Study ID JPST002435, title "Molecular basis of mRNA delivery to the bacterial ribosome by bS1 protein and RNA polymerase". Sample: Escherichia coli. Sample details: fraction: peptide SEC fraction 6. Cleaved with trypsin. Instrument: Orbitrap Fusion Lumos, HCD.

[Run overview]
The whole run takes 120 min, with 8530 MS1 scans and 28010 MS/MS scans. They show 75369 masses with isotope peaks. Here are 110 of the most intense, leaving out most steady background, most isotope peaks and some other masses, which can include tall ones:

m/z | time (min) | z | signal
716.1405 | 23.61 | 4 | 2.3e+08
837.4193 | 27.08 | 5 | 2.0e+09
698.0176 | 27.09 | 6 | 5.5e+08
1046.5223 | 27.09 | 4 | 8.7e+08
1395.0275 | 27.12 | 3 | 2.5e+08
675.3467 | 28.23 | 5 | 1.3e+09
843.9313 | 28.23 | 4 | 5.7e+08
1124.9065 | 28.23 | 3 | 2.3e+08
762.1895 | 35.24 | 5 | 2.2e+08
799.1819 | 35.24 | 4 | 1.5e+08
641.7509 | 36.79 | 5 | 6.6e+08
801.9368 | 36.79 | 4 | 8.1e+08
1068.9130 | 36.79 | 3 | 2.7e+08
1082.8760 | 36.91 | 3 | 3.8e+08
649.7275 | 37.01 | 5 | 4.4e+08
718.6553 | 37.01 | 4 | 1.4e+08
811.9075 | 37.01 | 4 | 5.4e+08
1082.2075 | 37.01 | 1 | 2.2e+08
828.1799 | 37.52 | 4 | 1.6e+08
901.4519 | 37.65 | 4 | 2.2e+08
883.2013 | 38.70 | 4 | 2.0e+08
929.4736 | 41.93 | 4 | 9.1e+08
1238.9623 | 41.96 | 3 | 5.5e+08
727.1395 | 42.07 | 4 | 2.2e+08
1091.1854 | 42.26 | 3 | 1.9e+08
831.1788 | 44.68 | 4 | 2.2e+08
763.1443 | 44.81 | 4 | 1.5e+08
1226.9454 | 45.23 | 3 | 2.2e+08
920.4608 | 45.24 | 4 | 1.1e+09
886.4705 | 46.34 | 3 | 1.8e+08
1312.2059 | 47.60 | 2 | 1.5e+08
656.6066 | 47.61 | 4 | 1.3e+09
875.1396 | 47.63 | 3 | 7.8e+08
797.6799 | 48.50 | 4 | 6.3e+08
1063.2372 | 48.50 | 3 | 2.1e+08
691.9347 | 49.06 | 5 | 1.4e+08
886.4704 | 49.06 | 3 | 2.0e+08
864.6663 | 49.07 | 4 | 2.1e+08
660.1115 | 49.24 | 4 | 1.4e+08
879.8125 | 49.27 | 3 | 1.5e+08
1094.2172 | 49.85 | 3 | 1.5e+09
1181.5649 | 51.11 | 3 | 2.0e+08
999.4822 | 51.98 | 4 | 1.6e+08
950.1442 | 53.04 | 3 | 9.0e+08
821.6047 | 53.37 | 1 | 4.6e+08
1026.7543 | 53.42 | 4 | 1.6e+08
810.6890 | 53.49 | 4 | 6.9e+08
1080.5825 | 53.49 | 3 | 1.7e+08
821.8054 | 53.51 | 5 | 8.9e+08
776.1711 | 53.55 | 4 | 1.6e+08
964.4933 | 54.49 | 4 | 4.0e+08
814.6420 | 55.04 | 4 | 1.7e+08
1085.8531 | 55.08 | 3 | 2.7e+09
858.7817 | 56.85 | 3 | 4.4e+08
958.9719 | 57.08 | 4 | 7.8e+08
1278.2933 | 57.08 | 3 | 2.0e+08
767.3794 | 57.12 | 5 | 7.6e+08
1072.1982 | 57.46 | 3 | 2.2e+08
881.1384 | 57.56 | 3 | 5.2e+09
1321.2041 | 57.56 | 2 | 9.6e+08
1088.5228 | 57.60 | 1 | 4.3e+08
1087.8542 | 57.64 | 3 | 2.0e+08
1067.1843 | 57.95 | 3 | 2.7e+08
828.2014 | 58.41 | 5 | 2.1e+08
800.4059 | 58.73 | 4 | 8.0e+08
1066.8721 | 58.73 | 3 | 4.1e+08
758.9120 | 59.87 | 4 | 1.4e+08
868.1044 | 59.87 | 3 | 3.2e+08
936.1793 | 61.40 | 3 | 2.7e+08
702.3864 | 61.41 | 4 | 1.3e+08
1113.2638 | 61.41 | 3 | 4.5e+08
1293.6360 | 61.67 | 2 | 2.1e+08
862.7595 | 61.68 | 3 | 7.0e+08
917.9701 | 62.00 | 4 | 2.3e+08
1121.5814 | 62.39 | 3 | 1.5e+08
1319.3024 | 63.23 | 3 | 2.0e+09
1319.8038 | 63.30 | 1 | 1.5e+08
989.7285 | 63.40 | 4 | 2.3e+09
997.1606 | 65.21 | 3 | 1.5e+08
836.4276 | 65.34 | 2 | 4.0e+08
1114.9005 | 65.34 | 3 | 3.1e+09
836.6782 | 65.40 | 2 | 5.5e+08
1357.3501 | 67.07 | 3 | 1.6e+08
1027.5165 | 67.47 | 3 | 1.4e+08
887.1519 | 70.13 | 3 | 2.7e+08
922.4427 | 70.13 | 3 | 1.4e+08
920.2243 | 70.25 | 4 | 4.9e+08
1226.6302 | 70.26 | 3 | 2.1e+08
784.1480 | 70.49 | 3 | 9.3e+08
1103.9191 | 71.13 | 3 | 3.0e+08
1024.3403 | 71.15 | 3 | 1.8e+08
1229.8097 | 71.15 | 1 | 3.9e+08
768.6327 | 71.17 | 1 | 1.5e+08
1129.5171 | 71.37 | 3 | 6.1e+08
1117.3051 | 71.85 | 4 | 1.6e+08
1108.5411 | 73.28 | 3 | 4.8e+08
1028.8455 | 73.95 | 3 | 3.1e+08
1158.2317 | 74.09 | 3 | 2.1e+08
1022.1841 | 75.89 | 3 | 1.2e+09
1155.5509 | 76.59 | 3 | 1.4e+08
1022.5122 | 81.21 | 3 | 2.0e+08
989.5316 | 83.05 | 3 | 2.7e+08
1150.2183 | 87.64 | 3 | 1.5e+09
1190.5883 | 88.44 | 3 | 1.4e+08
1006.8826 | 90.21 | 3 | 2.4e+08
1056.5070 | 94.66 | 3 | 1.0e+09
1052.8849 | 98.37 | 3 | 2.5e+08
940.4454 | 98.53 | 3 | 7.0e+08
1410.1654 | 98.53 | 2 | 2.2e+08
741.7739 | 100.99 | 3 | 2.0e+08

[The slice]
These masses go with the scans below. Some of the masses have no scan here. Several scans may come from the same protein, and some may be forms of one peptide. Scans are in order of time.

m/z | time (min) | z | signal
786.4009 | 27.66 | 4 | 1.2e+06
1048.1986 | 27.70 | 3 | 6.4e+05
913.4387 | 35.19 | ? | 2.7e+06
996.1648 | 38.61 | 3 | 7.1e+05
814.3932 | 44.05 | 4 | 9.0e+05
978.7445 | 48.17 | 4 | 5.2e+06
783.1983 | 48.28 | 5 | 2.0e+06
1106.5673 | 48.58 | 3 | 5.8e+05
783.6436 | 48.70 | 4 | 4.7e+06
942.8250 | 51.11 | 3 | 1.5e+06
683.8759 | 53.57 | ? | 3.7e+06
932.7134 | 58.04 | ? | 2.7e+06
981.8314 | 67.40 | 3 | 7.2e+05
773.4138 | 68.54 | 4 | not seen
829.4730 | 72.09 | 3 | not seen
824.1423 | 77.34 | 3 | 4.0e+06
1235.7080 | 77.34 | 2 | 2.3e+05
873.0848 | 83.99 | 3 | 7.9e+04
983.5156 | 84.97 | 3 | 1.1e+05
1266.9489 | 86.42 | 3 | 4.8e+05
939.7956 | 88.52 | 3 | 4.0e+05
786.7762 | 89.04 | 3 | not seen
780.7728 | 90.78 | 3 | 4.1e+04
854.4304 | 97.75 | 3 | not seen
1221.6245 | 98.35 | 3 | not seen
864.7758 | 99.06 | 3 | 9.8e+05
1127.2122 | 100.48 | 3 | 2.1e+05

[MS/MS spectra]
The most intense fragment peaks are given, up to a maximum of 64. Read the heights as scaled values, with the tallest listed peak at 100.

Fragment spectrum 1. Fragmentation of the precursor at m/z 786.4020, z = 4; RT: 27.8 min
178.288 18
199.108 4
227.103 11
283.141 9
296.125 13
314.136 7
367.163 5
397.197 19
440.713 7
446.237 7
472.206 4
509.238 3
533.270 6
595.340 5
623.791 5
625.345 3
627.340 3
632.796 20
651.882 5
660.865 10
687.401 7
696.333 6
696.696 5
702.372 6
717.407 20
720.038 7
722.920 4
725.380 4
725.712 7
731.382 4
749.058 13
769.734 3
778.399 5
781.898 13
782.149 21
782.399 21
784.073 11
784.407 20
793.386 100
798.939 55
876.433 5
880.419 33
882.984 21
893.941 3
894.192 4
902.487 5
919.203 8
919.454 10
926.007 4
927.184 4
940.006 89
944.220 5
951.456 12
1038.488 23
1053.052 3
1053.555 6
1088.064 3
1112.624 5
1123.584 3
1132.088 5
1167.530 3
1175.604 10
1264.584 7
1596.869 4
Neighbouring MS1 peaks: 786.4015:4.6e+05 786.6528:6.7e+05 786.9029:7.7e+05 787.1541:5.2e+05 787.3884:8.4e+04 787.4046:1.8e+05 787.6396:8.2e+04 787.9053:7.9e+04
ID: RGGSFIGLNPIHALYPANPESASPYSPSSR [firm, 99%]
Peak labels: internal-PE-CO = 199.108; internal-PE = 227.103; internal-PAN = 283.141; internal-PES-H2O = 296.125; internal-PES = 314.136; y7++ = 397.197; y8++ = 440.713; y4 = 446.237; internal-PESAS = 472.206; internal-PANPE = 509.238; y5 = 533.270; y12-H2O++ = 623.791; b12++ = 625.345; y12++ = 632.796; b13++ = 660.865; y6 = 696.333; b20+++ = 702.372; b14++ = 717.407; b21+++ = 731.382; parent-H2O++++ = 781.898; parent-NH3++++ = 782.149; parent-NH3++++ M+1 = 782.399; b23+++ = 784.073; b23+++ M+1 = 784.407; y7 = 793.386; b15++ = 798.939; y8 = 880.419; b17++ = 882.984; b9 = 902.487; b18++ = 940.006; y9 = 951.456; y10 = 1038.488; b20++ = 1053.052; b20++ M+1 = 1053.555; b21-NH3++ = 1088.064; b11 = 1112.624; b22-NH3++ = 1123.584; b22++ = 1132.088; y11 = 1167.530; b23++ = 1175.604; y12 = 1264.584; b15 = 1596.869

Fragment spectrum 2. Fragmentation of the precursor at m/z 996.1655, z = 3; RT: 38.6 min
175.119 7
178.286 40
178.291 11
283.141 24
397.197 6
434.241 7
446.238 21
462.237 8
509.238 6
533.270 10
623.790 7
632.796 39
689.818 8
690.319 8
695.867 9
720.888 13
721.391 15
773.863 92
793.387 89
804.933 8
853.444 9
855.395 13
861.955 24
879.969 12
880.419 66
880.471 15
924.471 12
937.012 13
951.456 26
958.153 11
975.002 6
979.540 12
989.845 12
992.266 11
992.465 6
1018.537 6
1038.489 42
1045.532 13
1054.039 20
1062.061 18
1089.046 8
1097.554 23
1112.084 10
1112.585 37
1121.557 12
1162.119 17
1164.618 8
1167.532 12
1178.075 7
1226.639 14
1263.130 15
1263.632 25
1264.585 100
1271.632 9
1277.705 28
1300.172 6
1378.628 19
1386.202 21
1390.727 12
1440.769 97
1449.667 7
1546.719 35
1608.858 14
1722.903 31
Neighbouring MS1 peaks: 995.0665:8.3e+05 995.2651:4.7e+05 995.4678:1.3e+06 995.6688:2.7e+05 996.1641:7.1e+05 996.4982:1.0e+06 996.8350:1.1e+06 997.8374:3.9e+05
Against scan 1, this peptide measures about 156.10 Da lighter. The peaks in common include scan 1's y7, y7++, y8, y9, y10, y11, y12 and y12++. Moved by the same mass, divided by the ion's charge: that scan's b15 to 1440.769 (b14 here), b15++ to 720.888 (b14++ here), b17++ to 804.933 (b16++ here), b18++ to 861.955 (b17++ here), b20++ to 975.002 (b19++ here).
ID: GGSFIGLNPIHALYPANPESASPYSPSSR [firm, 99%]
Peak labels: y1 = 175.119; internal-PAN = 283.141; y7++ = 397.197; a5 = 434.241; y4 = 446.238; b5 = 462.237; internal-PANPE = 509.238; y5 = 533.270; y12-H2O++ = 623.790; y12++ = 632.796; y13++ = 689.818; y13++ M+1 = 690.319; b14++ = 720.888; b14++ M+1 = 721.391; y15++ = 773.863; y7 = 793.387; b16++ = 804.933; b17-NH3++ = 853.444; y16++ = 855.395; b17++ = 861.955; y8 = 880.419; y9 = 951.456; y27+++ = 958.153; b19++ = 975.002; y10 = 1038.489; b21-NH3++ = 1045.532; b21++ = 1054.039; b22-NH3++ = 1089.046; b22++ = 1097.554; b12 = 1164.618; y11 = 1167.532; y22++ = 1178.075; y24++ = 1263.130; y24++ M+1 = 1263.632; y12 = 1264.585; b13 = 1277.705; y13 = 1378.628; b14 = 1440.769; y14 = 1449.667; y15 = 1546.719; b16 = 1608.858; b17 = 1722.903

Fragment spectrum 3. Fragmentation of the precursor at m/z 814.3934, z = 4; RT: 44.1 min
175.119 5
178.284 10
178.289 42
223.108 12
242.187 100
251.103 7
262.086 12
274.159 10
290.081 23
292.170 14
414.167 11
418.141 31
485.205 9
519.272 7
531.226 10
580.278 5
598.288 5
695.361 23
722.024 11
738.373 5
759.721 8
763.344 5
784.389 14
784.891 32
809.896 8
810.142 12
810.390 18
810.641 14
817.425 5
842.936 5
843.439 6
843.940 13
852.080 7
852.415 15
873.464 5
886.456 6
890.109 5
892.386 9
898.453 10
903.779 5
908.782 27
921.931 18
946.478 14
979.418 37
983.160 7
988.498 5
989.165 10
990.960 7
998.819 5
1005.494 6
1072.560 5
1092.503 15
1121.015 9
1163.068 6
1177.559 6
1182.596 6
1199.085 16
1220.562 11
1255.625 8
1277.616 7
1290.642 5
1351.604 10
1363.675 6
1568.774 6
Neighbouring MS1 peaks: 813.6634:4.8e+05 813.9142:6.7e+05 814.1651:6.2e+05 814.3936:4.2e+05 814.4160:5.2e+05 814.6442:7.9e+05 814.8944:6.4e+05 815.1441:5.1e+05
ID: C[+57.0215]EQLGLSLLNFHPGSHLMQISEEDC[+57.0215]LAR [firm, 99%]
Peak labels: y1 = 175.119; a2 = 262.086; b2 = 290.081; b3 = 418.141; y4 = 519.272; b4 = 531.226; y6 = 763.344; parent-H2O++++ = 809.896; parent-NH3++++ = 810.142; parent-NH3++++ M+1 = 810.390; parent-NH3++++ M+2 = 810.641; y22+++ = 852.080; y22+++ M+1 = 852.415; y7 = 892.386; y24+++ = 908.782; y16++ = 921.931; y25+++ = 946.478; y8 = 979.418; y26+++ = 989.165; y9 = 1092.503; y19++ = 1121.015; y20++ = 1177.559; y10 = 1220.562; y22++ = 1277.616; y11 = 1351.604

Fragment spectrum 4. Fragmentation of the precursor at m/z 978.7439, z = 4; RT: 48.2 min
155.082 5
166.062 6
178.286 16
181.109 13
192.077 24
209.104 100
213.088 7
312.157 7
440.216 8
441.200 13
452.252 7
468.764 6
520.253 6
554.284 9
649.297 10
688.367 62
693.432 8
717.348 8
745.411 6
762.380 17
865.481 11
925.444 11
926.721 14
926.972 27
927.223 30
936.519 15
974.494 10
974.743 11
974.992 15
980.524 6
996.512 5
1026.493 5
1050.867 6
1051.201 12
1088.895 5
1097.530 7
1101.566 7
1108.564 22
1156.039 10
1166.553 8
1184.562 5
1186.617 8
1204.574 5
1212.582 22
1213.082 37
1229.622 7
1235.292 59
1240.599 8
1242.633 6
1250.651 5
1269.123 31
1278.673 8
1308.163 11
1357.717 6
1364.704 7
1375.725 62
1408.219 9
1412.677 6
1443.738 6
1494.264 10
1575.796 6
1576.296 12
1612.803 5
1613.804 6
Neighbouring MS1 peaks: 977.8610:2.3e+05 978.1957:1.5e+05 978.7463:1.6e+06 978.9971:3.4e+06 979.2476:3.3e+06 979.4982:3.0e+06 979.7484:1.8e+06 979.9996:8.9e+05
ID: AHPDVELYTASIDQGLNEHGYIIPGLGDAGDKIFGTK [firm, 99%]
Peak labels: internal-PG = 155.082; a2 = 181.109; b2 = 209.104; internal-PD = 213.088; internal-PDV = 312.157; internal-PGLGD = 440.216; internal-PDVE = 441.200; y4 = 452.252; y9++ = 468.764; b5 = 520.253; internal-PDVEL = 554.284; b6 = 649.297; y14++ = 688.367; y6 = 693.432; internal-PDVELY = 717.348; b7 = 762.380; y8 = 865.481; b8 = 925.444; y35++++ = 926.721; y35++++ M+1 = 926.972; y35++++ M+2 = 927.223; y9 = 936.519; parent-NH3++++ = 974.494; parent-NH3++++ M+1 = 974.743; parent-NH3++++ M+2 = 974.992; y29+++ = 996.512; b9 = 1026.493; y30+++ = 1050.867; y30+++ M+1 = 1051.201; b10 = 1097.530; y21++ = 1101.566; y11 = 1108.564; b21++ = 1156.039; b11-H2O = 1166.553; b11 = 1184.562; y23++ = 1186.617; b22++ = 1212.582; b22++ M+1 = 1213.082; y35+++ = 1235.292; y24++ = 1250.651; b23++ = 1269.123; y13 = 1278.673; y25++ = 1308.163; y14-H2O = 1357.717; y26++ = 1364.704; y14 = 1375.725; y27++ = 1408.219; b13 = 1412.677; y28++ = 1443.738; y29++ = 1494.264; y30++ = 1575.796; y30++ M+1 = 1576.296

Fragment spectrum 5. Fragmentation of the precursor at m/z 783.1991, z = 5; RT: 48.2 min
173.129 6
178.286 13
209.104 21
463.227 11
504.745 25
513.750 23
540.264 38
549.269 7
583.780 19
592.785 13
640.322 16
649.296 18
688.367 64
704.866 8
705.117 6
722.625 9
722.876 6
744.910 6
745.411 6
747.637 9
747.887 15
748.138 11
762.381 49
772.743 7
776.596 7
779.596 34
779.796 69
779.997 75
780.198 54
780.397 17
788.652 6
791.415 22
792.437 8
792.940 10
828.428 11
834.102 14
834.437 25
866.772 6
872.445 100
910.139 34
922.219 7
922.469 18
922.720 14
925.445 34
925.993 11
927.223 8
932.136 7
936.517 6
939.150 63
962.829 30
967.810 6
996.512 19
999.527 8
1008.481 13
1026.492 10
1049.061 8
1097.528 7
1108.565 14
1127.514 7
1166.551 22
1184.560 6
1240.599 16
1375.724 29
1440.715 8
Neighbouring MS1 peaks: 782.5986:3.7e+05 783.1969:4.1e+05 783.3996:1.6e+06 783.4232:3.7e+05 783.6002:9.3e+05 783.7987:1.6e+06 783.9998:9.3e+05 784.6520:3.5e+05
The same neutral mass as scan 4, at another charge and at about the same time. The peaks in common include scan 4's b9, b10, b11, y9, y11, y14, y14++ and y29+++.
ID: AHPDVELYTASIDQGLNEHGYIIPGLGDAGDKIFGTK [good, 90%]
Peak labels: b2 = 209.104; b8++ = 463.227; b9-H2O++ = 504.745; b9++ = 513.750; b10-H2O++ = 540.264; b10++ = 549.269; b11-H2O++ = 583.780; b11++ = 592.785; b12-H2O++ = 640.322; b6 = 649.296; y14++ = 688.367; y15++ = 744.910; y15++ M+1 = 745.411; b7 = 762.381; parent-H2O^5 = 779.596; parent-NH3^5 = 779.796; parent-NH3^5 M+1 = 779.997; parent-NH3^5 M+2 = 780.198; parent-NH3^5 M+3 = 780.397; y23+++ = 791.415; y16-NH3++ = 792.940; y24+++ = 834.102; y24+++ M+1 = 834.437; y25+++ = 872.445; y26+++ = 910.139; b8 = 925.445; y9 = 936.517; y27+++ = 939.150; y28+++ = 962.829; y29+++ = 996.512; b9-H2O = 1008.481; b9 = 1026.492; b10 = 1097.528; y11 = 1108.565; b11-H2O = 1166.551; b11 = 1184.560; y14 = 1375.724

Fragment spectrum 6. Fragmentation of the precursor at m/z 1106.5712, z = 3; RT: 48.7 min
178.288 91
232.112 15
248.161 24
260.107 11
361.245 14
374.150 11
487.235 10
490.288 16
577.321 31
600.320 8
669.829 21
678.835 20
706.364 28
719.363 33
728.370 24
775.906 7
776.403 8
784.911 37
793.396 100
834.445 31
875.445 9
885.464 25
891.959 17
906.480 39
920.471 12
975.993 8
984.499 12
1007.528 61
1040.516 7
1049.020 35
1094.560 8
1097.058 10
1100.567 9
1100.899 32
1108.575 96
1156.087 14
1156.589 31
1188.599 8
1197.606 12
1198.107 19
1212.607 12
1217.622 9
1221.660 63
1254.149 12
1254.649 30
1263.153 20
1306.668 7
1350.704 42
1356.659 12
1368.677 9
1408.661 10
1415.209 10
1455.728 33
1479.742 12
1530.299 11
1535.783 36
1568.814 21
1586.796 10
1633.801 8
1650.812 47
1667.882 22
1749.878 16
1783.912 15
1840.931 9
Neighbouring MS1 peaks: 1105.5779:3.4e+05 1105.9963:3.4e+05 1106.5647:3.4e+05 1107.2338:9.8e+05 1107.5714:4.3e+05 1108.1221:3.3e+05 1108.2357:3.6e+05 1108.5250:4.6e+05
ID: C[+57.0215]VNLLERPTEGSVLVDGQELTTLSESELTK [firm, 99%]
Peak labels: a2 = 232.112; y2 = 248.161; b2 = 260.107; y3 = 361.245; b3 = 374.150; b4 = 487.235; y4 = 490.288; y5 = 577.321; b5 = 600.320; b12-H2O++ = 669.829; b12++ = 678.835; y6 = 706.364; b13-H2O++ = 719.363; b13++ = 728.370; b14-H2O++ = 775.906; b14-NH3++ = 776.403; b14++ = 784.911; y7 = 793.396; b15++ = 834.445; y16++ = 875.445; b7 = 885.464; b16++ = 891.959; y8 = 906.480; b17++ = 920.471; b18-NH3++ = 975.993; b18++ = 984.499; y9 = 1007.528; b19-NH3++ = 1040.516; b19++ = 1049.020; b20-NH3++ = 1097.058; parent-H2O+++ = 1100.567; parent-NH3+++ = 1100.899; y10 = 1108.575; b21++ = 1156.087; b21++ M+1 = 1156.589; b22-H2O++ = 1197.606; b22-NH3++ = 1198.107; b10 = 1212.607; y11 = 1221.660; b23-H2O++ = 1254.149; b23-NH3++ = 1254.649; b23++ = 1263.153; b24++ = 1306.668; y12 = 1350.704; b12 = 1356.659; b13 = 1455.728; y14 = 1535.783; b14 = 1568.814; y15 = 1650.812; b15 = 1667.882; y16 = 1749.878

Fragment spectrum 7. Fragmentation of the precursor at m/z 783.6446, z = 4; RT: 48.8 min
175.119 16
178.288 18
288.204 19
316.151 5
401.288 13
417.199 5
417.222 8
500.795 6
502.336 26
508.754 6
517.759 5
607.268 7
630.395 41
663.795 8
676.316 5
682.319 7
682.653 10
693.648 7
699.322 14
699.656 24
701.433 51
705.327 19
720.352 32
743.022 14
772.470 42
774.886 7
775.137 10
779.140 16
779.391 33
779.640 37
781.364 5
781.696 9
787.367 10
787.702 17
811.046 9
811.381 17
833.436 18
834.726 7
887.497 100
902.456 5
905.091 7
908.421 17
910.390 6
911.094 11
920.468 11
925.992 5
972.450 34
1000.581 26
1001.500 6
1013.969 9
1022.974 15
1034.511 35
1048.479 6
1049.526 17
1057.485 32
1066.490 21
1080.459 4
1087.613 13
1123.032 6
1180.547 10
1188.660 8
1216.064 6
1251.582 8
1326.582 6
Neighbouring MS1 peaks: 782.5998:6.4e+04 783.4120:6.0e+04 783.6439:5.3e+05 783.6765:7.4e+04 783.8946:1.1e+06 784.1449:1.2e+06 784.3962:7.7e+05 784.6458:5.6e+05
ID: GRFDMIISNPPFHDGMQTSLDAAQTLIR [firm, 99%]
Peak labels: y1 = 175.119; y2 = 288.204; internal-SLD = 316.151; y3 = 401.288; internal-TSLD = 417.199; b7++ = 417.222; y9++ = 500.795; y4 = 502.336; b9-H2O++ = 508.754; b9++ = 517.759; b5 = 607.268; y5 = 630.395; b18+++ = 682.319; b18+++ M+1 = 682.653; y6 = 701.433; b6 = 720.352; y7 = 772.470; parent-H2O++++ = 779.140; parent-NH3++++ = 779.391; parent-NH3++++ M+1 = 779.640; b21+++ = 787.367; b21+++ M+1 = 787.702; b22+++ = 811.046; b22+++ M+1 = 811.381; b7 = 833.436; b23+++ = 834.726; y8 = 887.497; b8-H2O = 902.456; b16++ = 908.421; b25+++ = 911.094; b8 = 920.468; b17++ = 972.450; y9 = 1000.581; b18-H2O++ = 1013.969; b18++ = 1022.974; b9 = 1034.511; y19++ = 1049.526; b19-H2O++ = 1057.485; b19++ = 1066.490; y10 = 1087.613; b20++ = 1123.032; b21++ = 1180.547; y11 = 1188.660; b22++ = 1216.064; b23++ = 1251.582

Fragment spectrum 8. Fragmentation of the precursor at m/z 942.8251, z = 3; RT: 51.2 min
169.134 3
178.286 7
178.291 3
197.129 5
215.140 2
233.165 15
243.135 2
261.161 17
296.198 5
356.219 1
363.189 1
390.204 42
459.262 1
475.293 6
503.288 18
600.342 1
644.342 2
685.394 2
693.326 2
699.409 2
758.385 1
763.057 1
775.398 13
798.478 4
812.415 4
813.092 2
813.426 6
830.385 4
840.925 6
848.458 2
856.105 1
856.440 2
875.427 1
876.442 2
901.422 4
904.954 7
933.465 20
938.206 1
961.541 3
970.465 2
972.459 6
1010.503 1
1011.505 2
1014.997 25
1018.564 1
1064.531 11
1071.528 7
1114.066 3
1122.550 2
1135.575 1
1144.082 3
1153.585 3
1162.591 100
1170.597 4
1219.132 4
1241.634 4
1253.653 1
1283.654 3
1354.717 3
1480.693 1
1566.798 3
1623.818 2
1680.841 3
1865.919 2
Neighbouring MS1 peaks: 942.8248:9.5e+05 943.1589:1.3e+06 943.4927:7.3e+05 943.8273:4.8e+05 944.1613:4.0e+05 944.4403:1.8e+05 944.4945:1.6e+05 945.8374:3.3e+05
ID: FIEIPVVYGGAGGPDLAVVAAHC[+57.0215]GLSEK [firm, 99%]
Peak labels: internal-PV-CO = 169.134; internal-PV = 197.129; internal-IE-CO = 215.140; a2 = 233.165; internal-IE = 243.135; b2 = 261.161; internal-PVV = 296.198; internal-IEI = 356.219; y3 = 363.189; b3 = 390.204; internal-PVVY = 459.262; a4 = 475.293; b4 = 503.288; b5 = 600.342; y6 = 693.326; b6 = 699.409; b7 = 798.478; y16++ = 812.415; y25+++ = 813.092; y25+++ M+1 = 813.426; y7 = 830.385; y17++ = 840.925; y26+++ = 856.105; y26+++ M+1 = 856.440; y18++ = 876.442; y8 = 901.422; y19++ = 904.954; y20++ = 933.465; b8 = 961.541; y9 = 972.459; y21++ = 1014.997; b9 = 1018.564; y22++ = 1064.531; y10 = 1071.528; y23++ = 1114.066; y24++ = 1162.591; y11 = 1170.597; y25++ = 1219.132; y12 = 1241.634; y26++ = 1283.654; y13 = 1354.717; y15 = 1566.798; y16 = 1623.818; y17 = 1680.841; y20 = 1865.919

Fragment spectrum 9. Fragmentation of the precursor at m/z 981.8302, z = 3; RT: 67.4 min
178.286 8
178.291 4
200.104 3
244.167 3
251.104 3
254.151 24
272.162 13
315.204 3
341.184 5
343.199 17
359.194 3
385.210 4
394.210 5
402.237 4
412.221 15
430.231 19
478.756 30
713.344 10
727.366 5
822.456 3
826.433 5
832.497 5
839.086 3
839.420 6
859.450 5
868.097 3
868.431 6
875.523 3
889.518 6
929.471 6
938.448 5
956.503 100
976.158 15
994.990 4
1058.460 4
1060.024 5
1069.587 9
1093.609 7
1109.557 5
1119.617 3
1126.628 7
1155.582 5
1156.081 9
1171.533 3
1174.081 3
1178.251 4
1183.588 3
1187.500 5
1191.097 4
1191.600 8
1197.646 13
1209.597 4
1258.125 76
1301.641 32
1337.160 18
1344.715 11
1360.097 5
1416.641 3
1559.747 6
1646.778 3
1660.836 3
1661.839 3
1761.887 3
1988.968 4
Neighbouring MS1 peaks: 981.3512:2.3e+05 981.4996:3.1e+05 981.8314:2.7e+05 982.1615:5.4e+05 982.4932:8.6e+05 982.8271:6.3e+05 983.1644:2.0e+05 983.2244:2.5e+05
ID: LRPFGESGPLVLSFAALEDYYQEQGR as its M+1 isotope [tentative, 60%]
Peak labels: b7-H2O++ = 385.210; b7++ = 394.210; b8-H2O = 826.433; y8 = 1058.460; y9 = 1187.500; y24++ = 1337.160

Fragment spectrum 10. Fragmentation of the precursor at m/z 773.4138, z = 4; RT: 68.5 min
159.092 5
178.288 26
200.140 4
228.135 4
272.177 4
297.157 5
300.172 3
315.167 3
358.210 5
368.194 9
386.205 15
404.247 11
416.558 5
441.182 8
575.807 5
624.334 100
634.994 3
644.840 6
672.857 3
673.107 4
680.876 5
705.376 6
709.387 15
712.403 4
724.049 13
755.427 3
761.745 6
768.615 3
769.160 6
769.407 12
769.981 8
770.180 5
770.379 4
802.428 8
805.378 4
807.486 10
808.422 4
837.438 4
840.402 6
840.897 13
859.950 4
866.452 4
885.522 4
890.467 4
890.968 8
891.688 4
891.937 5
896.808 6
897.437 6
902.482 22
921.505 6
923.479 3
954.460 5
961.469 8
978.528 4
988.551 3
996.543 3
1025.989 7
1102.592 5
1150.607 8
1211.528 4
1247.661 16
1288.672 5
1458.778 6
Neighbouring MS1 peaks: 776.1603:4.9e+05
ID: ASVGAPPDILGPLGQNWGLPPMDPHIITAR [good, 90%]
Peak labels: imm(W) = 159.092; internal-VGA = 228.135; b4-H2O = 297.157; b4 = 315.167; a5 = 358.210; b5-H2O = 368.194; b5 = 386.205; y7++ = 404.247; y11+++ = 416.558; internal-PPMD = 441.182; y10++ = 575.807; y11++ = 624.334; y17+++ = 634.994; y12++ = 680.876; y13++ = 709.387; y20+++ = 724.049; y21+++ = 761.745; parent-NH3++++ = 769.160; parent-NH3++++ M+1 = 769.407; y14++ = 802.428; y7 = 807.486; b9 = 808.422; y25+++ = 902.482; b10 = 921.505; y16++ = 923.479; b11 = 978.528; y10 = 1150.607; y11 = 1247.661

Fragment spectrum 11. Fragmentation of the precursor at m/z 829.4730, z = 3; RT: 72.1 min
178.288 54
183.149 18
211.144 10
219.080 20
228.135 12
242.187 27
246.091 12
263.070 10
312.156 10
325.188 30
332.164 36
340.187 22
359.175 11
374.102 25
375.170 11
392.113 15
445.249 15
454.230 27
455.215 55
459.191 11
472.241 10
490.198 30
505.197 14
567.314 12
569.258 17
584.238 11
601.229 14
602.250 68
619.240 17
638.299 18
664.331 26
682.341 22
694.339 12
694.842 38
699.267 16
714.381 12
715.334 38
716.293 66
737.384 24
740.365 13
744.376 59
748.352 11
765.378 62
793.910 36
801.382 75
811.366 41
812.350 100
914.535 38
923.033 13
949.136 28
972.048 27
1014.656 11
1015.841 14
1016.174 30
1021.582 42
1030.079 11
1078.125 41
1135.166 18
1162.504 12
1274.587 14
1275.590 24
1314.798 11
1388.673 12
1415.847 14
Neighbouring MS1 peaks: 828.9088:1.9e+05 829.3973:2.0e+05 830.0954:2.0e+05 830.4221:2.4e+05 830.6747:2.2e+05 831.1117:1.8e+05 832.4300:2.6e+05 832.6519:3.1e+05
ID: M[+15.9949]ALIVDPMLATGGSVIATIDLLKK [good, 90%]
Peak labels: b2 = 219.080; b3 = 332.164; b4 = 445.249; y18++ = 914.535; y19++ = 972.048; y9 = 1014.656; y20++ = 1021.582; y21++ = 1078.125; y13 = 1314.798; y14 = 1415.847

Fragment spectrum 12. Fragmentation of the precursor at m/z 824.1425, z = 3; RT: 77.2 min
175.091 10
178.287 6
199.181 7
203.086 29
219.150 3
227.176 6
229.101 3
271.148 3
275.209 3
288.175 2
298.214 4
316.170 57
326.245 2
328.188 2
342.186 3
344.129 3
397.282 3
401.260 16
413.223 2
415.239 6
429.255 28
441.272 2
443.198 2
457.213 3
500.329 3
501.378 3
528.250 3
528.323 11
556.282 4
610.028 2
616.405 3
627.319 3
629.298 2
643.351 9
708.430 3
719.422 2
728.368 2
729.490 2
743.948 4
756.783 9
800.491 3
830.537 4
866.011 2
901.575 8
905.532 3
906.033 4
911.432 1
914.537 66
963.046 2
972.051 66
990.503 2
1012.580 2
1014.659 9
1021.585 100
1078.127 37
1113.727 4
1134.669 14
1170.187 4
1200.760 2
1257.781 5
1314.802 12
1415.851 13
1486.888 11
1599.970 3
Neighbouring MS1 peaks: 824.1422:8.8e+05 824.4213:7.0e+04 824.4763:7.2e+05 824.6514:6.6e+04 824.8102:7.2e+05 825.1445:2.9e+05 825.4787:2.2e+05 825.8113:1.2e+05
Relative to scan 11, the neutral mass is about 15.99 Da lighter. Shared peaks include scan 11's y9, y13, y14, y18++, y19++, y20++ and y21++. Moved by the same mass: that scan's b2 to 203.086, b3 to 316.170, b4 to 429.255.
ID: MALIVDPMLATGGSVIATIDLLKK [firm, 99%]
Peak labels: a2 = 175.091; internal-LI-CO = 199.181; b2 = 203.086; internal-LI = 227.176; internal-PM = 229.101; y2 = 275.209; a3 = 288.175; internal-ALI = 298.214; b3 = 316.170; internal-LIV = 326.245; internal-IVD = 328.188; internal-PML = 342.186; internal-DPM = 344.129; internal-ALIV = 397.282; a4 = 401.260; internal-PMLA = 413.223; b4 = 429.255; internal-LIVD = 441.272; internal-VDPM = 443.198; internal-DPML = 457.213; a5 = 500.329; y4 = 501.378; b5 = 528.323; y5 = 616.405; b6 = 643.351; y14++ = 708.430; y6 = 729.490; y15++ = 743.948; y22+++ = 756.783; y16++ = 800.491; y7 = 830.537; y17++ = 866.011; y8 = 901.575; y18-H2O++ = 905.532; y18-H2O++ M+1 = 906.033; y18++ = 914.537; y19-H2O++ = 963.046; y19++ = 972.051; y20-H2O++ = 1012.580; y9 = 1014.659; y20++ = 1021.585; y21++ = 1078.127; y10 = 1113.727; y22++ = 1134.669; y23++ = 1170.187; y11 = 1200.760; y12 = 1257.781; y13 = 1314.802; y14 = 1415.851; y15 = 1486.888; y16 = 1599.970

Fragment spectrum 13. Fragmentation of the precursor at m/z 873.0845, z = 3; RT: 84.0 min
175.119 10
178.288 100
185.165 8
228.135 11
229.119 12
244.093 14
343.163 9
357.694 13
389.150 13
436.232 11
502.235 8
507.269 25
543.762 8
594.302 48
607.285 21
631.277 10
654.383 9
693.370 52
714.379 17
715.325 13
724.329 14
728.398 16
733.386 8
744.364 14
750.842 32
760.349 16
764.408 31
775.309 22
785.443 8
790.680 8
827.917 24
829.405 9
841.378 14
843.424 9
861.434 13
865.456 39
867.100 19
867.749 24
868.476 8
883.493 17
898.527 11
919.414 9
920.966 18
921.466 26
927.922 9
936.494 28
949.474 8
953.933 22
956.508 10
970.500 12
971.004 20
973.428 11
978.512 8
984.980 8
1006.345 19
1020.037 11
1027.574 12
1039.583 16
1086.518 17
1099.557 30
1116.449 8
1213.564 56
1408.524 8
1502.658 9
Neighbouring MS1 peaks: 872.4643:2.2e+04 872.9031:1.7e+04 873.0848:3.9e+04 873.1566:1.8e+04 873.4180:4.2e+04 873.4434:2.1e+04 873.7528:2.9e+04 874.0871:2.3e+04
ID: VEC[+57.0215]LELDNLMETAYATAVSANFR [firm, 99%]
Peak labels: y1 = 175.119; b2 = 229.119; internal-LDN = 343.163; b3 = 389.150; y3 = 436.232; b4 = 502.235; y4 = 507.269; y5 = 594.302; b5 = 631.277; y6 = 693.370; b6 = 744.364; y7 = 764.408; b7-H2O = 841.378; y8 = 865.456; y9 = 936.494; b8 = 973.428; y18-H2O++ = 984.980; b9 = 1086.518; y10 = 1099.557

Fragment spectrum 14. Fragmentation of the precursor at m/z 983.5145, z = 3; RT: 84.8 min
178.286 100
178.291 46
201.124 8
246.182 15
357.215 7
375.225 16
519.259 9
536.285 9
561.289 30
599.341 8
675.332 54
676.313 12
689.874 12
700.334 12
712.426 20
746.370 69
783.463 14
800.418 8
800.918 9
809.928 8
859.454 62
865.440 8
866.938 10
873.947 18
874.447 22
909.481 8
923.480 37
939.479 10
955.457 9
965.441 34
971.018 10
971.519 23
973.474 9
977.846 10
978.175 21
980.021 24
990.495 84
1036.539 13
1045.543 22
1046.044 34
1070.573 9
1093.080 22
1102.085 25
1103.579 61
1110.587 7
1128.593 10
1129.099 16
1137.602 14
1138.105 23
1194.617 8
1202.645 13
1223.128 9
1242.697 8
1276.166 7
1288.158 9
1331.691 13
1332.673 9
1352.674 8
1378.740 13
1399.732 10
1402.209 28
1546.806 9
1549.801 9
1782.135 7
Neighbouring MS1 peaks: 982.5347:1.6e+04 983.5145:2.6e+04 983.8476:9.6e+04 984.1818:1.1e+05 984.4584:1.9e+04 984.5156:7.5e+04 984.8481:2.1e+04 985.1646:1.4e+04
ID: LEKLDIATGETVEFAEVLMIANGEEVK [firm, 99%]
Peak labels: internal-TV = 201.124; y2 = 246.182; y3-H2O = 357.215; y3 = 375.225; y5 = 561.289; b5 = 599.341; y6 = 675.332; b6 = 712.426; y7 = 746.370; b7 = 783.463; b15-H2O++ = 800.418; b15-NH3++ = 800.918; y8 = 859.454; b16-NH3++ = 865.440; b16++ = 873.947; b16++ M+1 = 874.447; b17++ = 923.480; b18-H2O++ = 971.018; b18-H2O++ M+1 = 971.519; y9-NH3 = 973.474; parent-NH3+++ = 977.846; parent-NH3+++ M+1 = 978.175; b18++ = 980.021; y9 = 990.495; b19-H2O++ = 1036.539; b19++ = 1045.543; b19++ M+1 = 1046.044; b10 = 1070.573; b20-H2O++ = 1093.080; b20++ = 1102.085; y10 = 1103.579; b21-H2O++ = 1128.593; b21-NH3++ = 1129.099; b21++ = 1137.602; b21++ M+1 = 1138.105; b22++ = 1194.617; y11 = 1202.645; b23++ = 1223.128; y12 = 1331.691; b13 = 1399.732; b14 = 1546.806; y14 = 1549.801

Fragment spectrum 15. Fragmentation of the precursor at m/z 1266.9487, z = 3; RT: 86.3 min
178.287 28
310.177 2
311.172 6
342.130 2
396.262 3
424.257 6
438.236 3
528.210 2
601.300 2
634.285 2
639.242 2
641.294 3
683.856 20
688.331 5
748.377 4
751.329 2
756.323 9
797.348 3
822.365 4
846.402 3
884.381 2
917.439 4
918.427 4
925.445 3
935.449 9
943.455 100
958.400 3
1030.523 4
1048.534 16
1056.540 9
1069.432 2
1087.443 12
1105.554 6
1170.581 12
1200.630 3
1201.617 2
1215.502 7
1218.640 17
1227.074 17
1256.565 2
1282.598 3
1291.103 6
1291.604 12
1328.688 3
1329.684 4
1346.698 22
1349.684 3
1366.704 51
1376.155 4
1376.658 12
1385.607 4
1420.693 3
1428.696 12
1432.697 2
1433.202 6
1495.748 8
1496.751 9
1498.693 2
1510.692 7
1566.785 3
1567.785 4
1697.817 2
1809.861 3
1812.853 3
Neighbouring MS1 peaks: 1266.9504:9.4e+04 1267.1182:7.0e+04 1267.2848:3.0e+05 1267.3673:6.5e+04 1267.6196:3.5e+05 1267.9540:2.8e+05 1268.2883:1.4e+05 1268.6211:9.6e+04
ID: YIADSNSALLGLQPEDWLDMAEPVNIPGTSYQYK [firm, 99%]
Peak labels: y2 = 310.177; internal-PVN = 311.172; internal-PED = 342.130; internal-PVNI = 424.257; y3 = 438.236; internal-PEDW = 528.210; y4 = 601.300; internal-PGTSYQ = 634.285; internal-PEDWL = 641.294; y12++ = 683.856; y5 = 688.331; y13++ = 748.377; b7 = 751.329; internal-PEDWLD = 756.323; b8 = 822.365; y7 = 846.402; b9-H2O = 917.439; b9-NH3 = 918.427; y8-H2O = 925.445; b9 = 935.449; y8 = 943.455; b10-H2O = 1030.523; b10 = 1048.534; y9 = 1056.540; b11 = 1105.554; y10 = 1170.581; b12-H2O = 1200.630; b12-NH3 = 1201.617; b12 = 1218.640; y21++ = 1227.074; y22-NH3++ = 1282.598; y22++ = 1291.103; y22++ M+1 = 1291.604; b13-H2O = 1328.688; b13-H2O M+1 = 1329.684; b13 = 1346.698; y12-NH3 = 1349.684; y12 = 1366.704; y24++ = 1376.155; y25++ = 1432.697; y25++ M+1 = 1433.202; y13 = 1495.748; y13 M+1 = 1496.751; y14 = 1566.785; y14 M+1 = 1567.785; y15 = 1697.817; y33-NH3++ = 1809.861; y16 = 1812.853

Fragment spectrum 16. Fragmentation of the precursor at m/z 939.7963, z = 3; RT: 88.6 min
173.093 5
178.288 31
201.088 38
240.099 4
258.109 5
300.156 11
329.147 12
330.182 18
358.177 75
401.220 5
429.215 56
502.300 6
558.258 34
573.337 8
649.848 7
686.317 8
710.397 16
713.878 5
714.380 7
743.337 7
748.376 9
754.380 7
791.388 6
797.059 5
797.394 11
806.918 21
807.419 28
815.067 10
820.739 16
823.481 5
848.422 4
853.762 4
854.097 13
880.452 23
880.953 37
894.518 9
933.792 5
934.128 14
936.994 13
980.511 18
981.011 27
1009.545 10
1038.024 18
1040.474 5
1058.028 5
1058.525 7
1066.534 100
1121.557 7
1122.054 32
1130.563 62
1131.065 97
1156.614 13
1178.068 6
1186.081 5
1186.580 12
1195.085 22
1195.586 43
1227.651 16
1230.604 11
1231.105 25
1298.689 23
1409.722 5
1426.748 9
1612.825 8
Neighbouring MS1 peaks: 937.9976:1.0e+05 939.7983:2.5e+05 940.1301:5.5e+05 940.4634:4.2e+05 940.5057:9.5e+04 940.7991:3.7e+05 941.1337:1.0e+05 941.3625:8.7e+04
ID: [-17.0265]-QFVAEQGDSLFWQAAFDALHAQQVK [firm, 99%]
Peak labels: internal-AE-CO = 173.093; internal-AE = 201.088; internal-EQ-H2O = 240.099; internal-EQ = 258.109; internal-VAE = 300.156; internal-AEQ = 329.147; a3 = 330.182; b3 = 358.177; a4 = 401.220; b4 = 429.215; y4 = 502.300; b5 = 558.258; y5 = 573.337; y12++ = 649.848; b6 = 686.317; y6 = 710.397; y13++ = 713.878; y13++ M+1 = 714.380; b7 = 743.337; y14++ = 806.918; y14++ M+1 = 807.419; y22+++ = 820.739; y7 = 823.481; y23+++ = 853.762; y15++ = 880.452; y15++ M+1 = 880.953; y8 = 894.518; parent-H2O+++ = 933.792; parent-NH3+++ = 934.128; y16++ = 936.994; y17++ = 980.511; y17++ M+1 = 981.011; y9 = 1009.545; y18++ = 1038.024; b10-H2O = 1040.474; y19-NH3++ = 1058.028; y19-NH3++ M+1 = 1058.525; y19++ = 1066.534; y20-H2O++ = 1121.557; y20-NH3++ = 1122.054; y20++ = 1130.563; y20++ M+1 = 1131.065; y10 = 1156.614; y21-H2O++ = 1186.081; y21-NH3++ = 1186.580; y21++ = 1195.085; y21++ M+1 = 1195.586; y11 = 1227.651; y22++ = 1230.604; y22++ M+1 = 1231.105; y12 = 1298.689; y13-NH3 = 1409.722; y13 = 1426.748; y14 = 1612.825

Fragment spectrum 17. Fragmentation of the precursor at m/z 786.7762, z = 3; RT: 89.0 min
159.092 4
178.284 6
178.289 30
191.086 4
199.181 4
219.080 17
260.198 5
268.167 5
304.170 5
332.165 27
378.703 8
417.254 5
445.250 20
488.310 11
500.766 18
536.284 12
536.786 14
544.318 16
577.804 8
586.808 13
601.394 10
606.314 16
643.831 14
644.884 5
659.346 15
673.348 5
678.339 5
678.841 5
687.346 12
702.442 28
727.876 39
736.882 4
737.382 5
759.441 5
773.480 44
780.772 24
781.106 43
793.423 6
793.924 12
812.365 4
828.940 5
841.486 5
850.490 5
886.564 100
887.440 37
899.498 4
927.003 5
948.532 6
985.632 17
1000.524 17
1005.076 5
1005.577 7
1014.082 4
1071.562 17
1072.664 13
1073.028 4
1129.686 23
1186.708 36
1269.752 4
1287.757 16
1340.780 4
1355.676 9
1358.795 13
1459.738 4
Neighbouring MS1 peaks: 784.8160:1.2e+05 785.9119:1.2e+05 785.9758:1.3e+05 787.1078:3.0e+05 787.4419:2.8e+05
Compared with scan 11, this peptide measures about 128.09 Da lighter. Recurring here: scan 11's b2, b3 and b4. Moved by the same mass, divided by the ion's charge: scan 11's y9 to 886.564 (y8 here), y13 to 1186.708 (y12 here), y14 to 1287.757 (y13 here), y18++ to 850.490 (y17++ here), y21++ to 1014.082 (y20++ here).
ID: M[+15.9949]ALIVDPMLATGGSVIATIDLLK [firm, 99%]
Peak labels: a2 = 191.086; b2 = 219.080; y2 = 260.198; b3-CH4SO = 268.167; a3 = 304.170; b3 = 332.165; a4 = 417.254; b4 = 445.250; y4 = 488.310; b5 = 544.318; y5 = 601.394; b6 = 659.346; y6 = 702.442; y7 = 773.480; parent-H2O+++ = 780.772; parent-NH3+++ = 781.106; y17-H2O++ = 841.486; y17++ = 850.490; y8 = 886.564; b8 = 887.440; y18-NH3++ = 899.498; y19-H2O++ = 948.532; y9 = 985.632; b9 = 1000.524; y20-H2O++ = 1005.076; y20-H2O++ M+1 = 1005.577; y20++ = 1014.082; b10 = 1071.562; y10 = 1072.664; y11 = 1129.686; y12 = 1186.708; y13-H2O = 1269.752; y13 = 1287.757; y14-H2O = 1340.780; b14-H2O = 1355.676; y14 = 1358.795

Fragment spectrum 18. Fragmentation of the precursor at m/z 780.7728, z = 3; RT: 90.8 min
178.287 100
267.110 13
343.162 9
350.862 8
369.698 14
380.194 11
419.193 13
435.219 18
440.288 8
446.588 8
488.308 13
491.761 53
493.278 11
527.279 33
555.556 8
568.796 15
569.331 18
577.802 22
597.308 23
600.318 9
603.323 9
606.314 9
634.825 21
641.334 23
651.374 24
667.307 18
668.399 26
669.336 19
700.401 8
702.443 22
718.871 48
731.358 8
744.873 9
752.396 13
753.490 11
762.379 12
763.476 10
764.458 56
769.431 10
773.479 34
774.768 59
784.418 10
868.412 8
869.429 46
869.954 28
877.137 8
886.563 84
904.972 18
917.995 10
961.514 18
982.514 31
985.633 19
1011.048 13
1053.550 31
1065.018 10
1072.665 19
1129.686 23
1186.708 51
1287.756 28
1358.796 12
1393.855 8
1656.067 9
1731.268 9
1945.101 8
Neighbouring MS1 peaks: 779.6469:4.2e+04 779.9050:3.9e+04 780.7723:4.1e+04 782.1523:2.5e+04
Relative to scan 17, the neutral mass is about 18.01 Da lighter. Recurring here: scan 17's y7, y8, y9, y10, y11, y12, y13 and y14. Moved by the same mass: scan 17's b6 to 641.334, b8 to 869.429, b9 to 982.514, b10 to 1053.550.
ID: M[+15.9949]ALIVD[-18.0106]PMLATGGSVIATIDLLK [fair, 80%]
Peak labels: y4 = 488.308; b6 = 641.334; y6 = 702.443; y7 = 773.479; parent-H2O+++ = 774.768; b8 = 869.429; y8 = 886.563; b9 = 982.514; y9 = 985.633; b10 = 1053.550; y10 = 1072.665; y11 = 1129.686; y12 = 1186.708; y13 = 1287.756; y14 = 1358.796

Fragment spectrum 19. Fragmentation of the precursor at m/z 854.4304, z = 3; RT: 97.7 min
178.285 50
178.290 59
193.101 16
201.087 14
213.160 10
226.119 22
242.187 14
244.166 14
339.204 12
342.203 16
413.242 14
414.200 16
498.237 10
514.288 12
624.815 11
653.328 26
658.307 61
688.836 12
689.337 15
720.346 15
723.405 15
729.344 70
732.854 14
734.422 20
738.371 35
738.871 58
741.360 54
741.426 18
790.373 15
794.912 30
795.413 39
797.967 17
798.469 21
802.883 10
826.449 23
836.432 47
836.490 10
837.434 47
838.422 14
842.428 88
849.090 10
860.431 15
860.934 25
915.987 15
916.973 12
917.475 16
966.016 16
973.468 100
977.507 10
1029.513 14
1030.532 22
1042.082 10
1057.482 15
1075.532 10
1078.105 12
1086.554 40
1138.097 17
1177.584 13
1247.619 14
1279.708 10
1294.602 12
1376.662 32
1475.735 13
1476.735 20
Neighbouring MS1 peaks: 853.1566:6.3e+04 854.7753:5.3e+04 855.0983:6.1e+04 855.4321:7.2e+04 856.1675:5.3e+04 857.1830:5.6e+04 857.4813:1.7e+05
ID: no confident match

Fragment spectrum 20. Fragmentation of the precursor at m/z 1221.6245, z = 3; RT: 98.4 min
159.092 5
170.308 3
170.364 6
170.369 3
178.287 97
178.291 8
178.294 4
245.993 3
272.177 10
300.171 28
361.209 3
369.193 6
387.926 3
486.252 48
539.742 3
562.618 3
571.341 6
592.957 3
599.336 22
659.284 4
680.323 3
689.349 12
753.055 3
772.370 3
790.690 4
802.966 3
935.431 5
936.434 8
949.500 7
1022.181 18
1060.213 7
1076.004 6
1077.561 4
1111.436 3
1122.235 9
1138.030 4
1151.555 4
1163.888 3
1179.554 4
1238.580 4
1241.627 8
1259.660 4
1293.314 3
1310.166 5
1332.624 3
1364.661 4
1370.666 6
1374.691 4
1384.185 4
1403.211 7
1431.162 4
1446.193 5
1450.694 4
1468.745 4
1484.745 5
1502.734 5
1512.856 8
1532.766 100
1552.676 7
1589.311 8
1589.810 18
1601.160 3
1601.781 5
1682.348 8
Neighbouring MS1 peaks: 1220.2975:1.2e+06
ID: LWWIPYGETADQGAYVHYPVDDLLSILALESK [tentative, 60%]
Peak labels: imm(W) = 159.092; a2 = 272.177; b2 = 300.171; b3 = 486.252; a4 = 571.341; b4 = 599.336; b18++ = 1076.004; b11 = 1332.624; y14 = 1512.856; y28++ = 1532.766; y29++ = 1589.311; y29++ M+1 = 1589.810; y30++ = 1682.348
Probably mixed in: EC[+57.0215]AVQALYSWQLSQNDIADVEYQFLAEQDVK, charge 3, m/z 1220.92; its peaks: y3 = 361.209; b6 = 659.284; y6 = 689.349; b7 = 772.370; b8 = 935.431; y8 = 949.500; y9 = 1077.561; y12 = 1468.745

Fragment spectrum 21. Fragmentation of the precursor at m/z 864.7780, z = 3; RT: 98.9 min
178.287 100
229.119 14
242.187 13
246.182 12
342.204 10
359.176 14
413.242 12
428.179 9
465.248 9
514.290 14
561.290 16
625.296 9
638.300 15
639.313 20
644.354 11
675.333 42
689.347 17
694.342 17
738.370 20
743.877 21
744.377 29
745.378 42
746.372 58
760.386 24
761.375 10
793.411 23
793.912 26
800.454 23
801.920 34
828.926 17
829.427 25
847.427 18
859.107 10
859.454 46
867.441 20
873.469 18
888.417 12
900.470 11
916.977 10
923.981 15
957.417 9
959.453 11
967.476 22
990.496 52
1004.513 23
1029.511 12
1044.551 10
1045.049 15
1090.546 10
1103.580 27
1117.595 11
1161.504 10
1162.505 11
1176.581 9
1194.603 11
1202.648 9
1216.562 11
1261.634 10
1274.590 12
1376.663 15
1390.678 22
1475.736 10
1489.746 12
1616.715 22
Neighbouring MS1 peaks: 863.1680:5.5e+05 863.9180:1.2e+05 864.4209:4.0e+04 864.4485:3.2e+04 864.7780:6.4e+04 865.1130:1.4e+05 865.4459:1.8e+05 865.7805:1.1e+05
ID: unidentified

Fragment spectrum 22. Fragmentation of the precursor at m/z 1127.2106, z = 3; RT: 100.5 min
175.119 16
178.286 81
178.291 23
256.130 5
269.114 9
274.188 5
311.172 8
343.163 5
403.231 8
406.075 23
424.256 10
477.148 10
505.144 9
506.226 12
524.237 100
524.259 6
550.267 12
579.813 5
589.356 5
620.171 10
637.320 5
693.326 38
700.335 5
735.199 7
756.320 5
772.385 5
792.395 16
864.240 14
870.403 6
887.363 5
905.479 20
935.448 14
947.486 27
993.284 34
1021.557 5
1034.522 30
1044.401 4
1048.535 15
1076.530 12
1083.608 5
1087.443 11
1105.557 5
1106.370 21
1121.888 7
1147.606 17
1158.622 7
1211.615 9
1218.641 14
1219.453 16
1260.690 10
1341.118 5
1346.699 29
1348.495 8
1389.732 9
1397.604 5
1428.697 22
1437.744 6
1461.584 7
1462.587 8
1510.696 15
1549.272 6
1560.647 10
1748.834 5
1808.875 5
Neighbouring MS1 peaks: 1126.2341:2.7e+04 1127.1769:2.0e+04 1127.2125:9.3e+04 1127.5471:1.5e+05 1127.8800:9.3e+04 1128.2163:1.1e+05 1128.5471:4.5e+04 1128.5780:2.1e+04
Compared with scan 15, the neutral mass is about 419.21 Da lighter. Recurring here: scan 15's b9, b10, b11, b12 and b13. Shifted by that mass: that scan's y5 to 269.114 (y2 here), y8 to 524.237 (y5 here), y9 to 637.320 (y6 here), y12 to 947.486 (y9 here), y13 to 1076.530 (y10 here).
ID: YIADSNSALLGLQPEDWLDMAEPVNIPGTSY [good, 90%]
Peak labels: internal-PGT = 256.130; y2 = 269.114; internal-PVN = 311.172; internal-PGTS = 343.163; internal-PVNI = 424.256; y5-H2O = 506.226; y5 = 524.237; y6 = 637.320; internal-PEDWLD = 756.320; b9 = 935.448; y9 = 947.486; b10 = 1048.535; y10 = 1076.530; b11 = 1105.557; b12 = 1218.641; b13 = 1346.699

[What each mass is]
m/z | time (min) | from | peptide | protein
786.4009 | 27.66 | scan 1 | RGGSFIGLNPIHALYPANPESASPYSPSSR | malQ
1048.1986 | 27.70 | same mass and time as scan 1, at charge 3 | RGGSFIGLNPIHALYPANPESASPYSPSSR | malQ
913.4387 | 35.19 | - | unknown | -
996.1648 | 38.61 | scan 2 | GGSFIGLNPIHALYPANPESASPYSPSSR | malQ
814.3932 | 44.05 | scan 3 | C[+57.0215]EQLGLSLLNFHPGSHLMQISEEDC[+57.0215]LAR | nfo
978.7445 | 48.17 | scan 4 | AHPDVELYTASIDQGLNEHGYIIPGLGDAGDKIFGTK | upp
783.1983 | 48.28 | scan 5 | AHPDVELYTASIDQGLNEHGYIIPGLGDAGDKIFGTK | upp
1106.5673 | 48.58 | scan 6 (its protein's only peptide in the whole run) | C[+57.0215]VNLLERPTEGSVLVDGQELTTLSESELTK | metN (rests on one peptide)
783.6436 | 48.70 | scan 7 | GRFDMIISNPPFHDGMQTSLDAAQTLIR | rsmC
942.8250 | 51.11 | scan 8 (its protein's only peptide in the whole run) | FIEIPVVYGGAGGPDLAVVAAHC[+57.0215]GLSEK | pxpB (rests on one peptide)
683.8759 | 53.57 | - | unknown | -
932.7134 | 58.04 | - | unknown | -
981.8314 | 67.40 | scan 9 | LRPFGESGPLVLSFAALEDYYQEQGR as its M+1 isotope (uncertain) | glnE, if the peptide is right
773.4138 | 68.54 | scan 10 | ASVGAPPDILGPLGQNWGLPPMDPHIITAR | malQ
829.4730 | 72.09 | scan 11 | M[+15.9949]ALIVDPMLATGGSVIATIDLLKK | upp
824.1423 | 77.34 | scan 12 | MALIVDPMLATGGSVIATIDLLKK | upp
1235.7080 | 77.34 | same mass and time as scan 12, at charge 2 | MALIVDPMLATGGSVIATIDLLKK | upp
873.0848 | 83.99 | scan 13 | VEC[+57.0215]LELDNLMETAYATAVSANFR | sdhA
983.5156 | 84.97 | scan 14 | LEKLDIATGETVEFAEVLMIANGEEVK | rplU
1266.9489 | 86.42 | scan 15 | YIADSNSALLGLQPEDWLDMAEPVNIPGTSYQYK | malQ
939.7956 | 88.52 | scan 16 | [-17.0265]-QFVAEQGDSLFWQAAFDALHAQQVK | malQ
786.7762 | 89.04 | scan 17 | M[+15.9949]ALIVDPMLATGGSVIATIDLLK | upp
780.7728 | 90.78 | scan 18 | M[+15.9949]ALIVD[-18.0106]PMLATGGSVIATIDLLK (uncertain) | upp, if the peptide is right
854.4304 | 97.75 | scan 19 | unknown | -
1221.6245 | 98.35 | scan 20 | LWWIPYGETADQGAYVHYPVDDLLSILALESK (uncertain) | malQ, if the peptide is right
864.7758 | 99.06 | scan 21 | unknown | -
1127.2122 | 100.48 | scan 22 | YIADSNSALLGLQPEDWLDMAEPVNIPGTSY | malQ

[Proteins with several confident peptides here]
- Scans 1, 2, 10, 15, 16 and 22: 6 peptides of 4-alpha-glucanotransferase (malQ, P15977). These scans cover residues 177-206, 283-307, 397-426 and 624-657 of its 694 residues. Scan 20 may belong here too.
- Scans 4, 5, 11, 12 and 17: 3 peptides of Uracil phosphoribosyltransferase (upp, P0A8F2). These scans cover residues 125-148 and 172-208 of its 208 residues. Scan 18 may belong here too.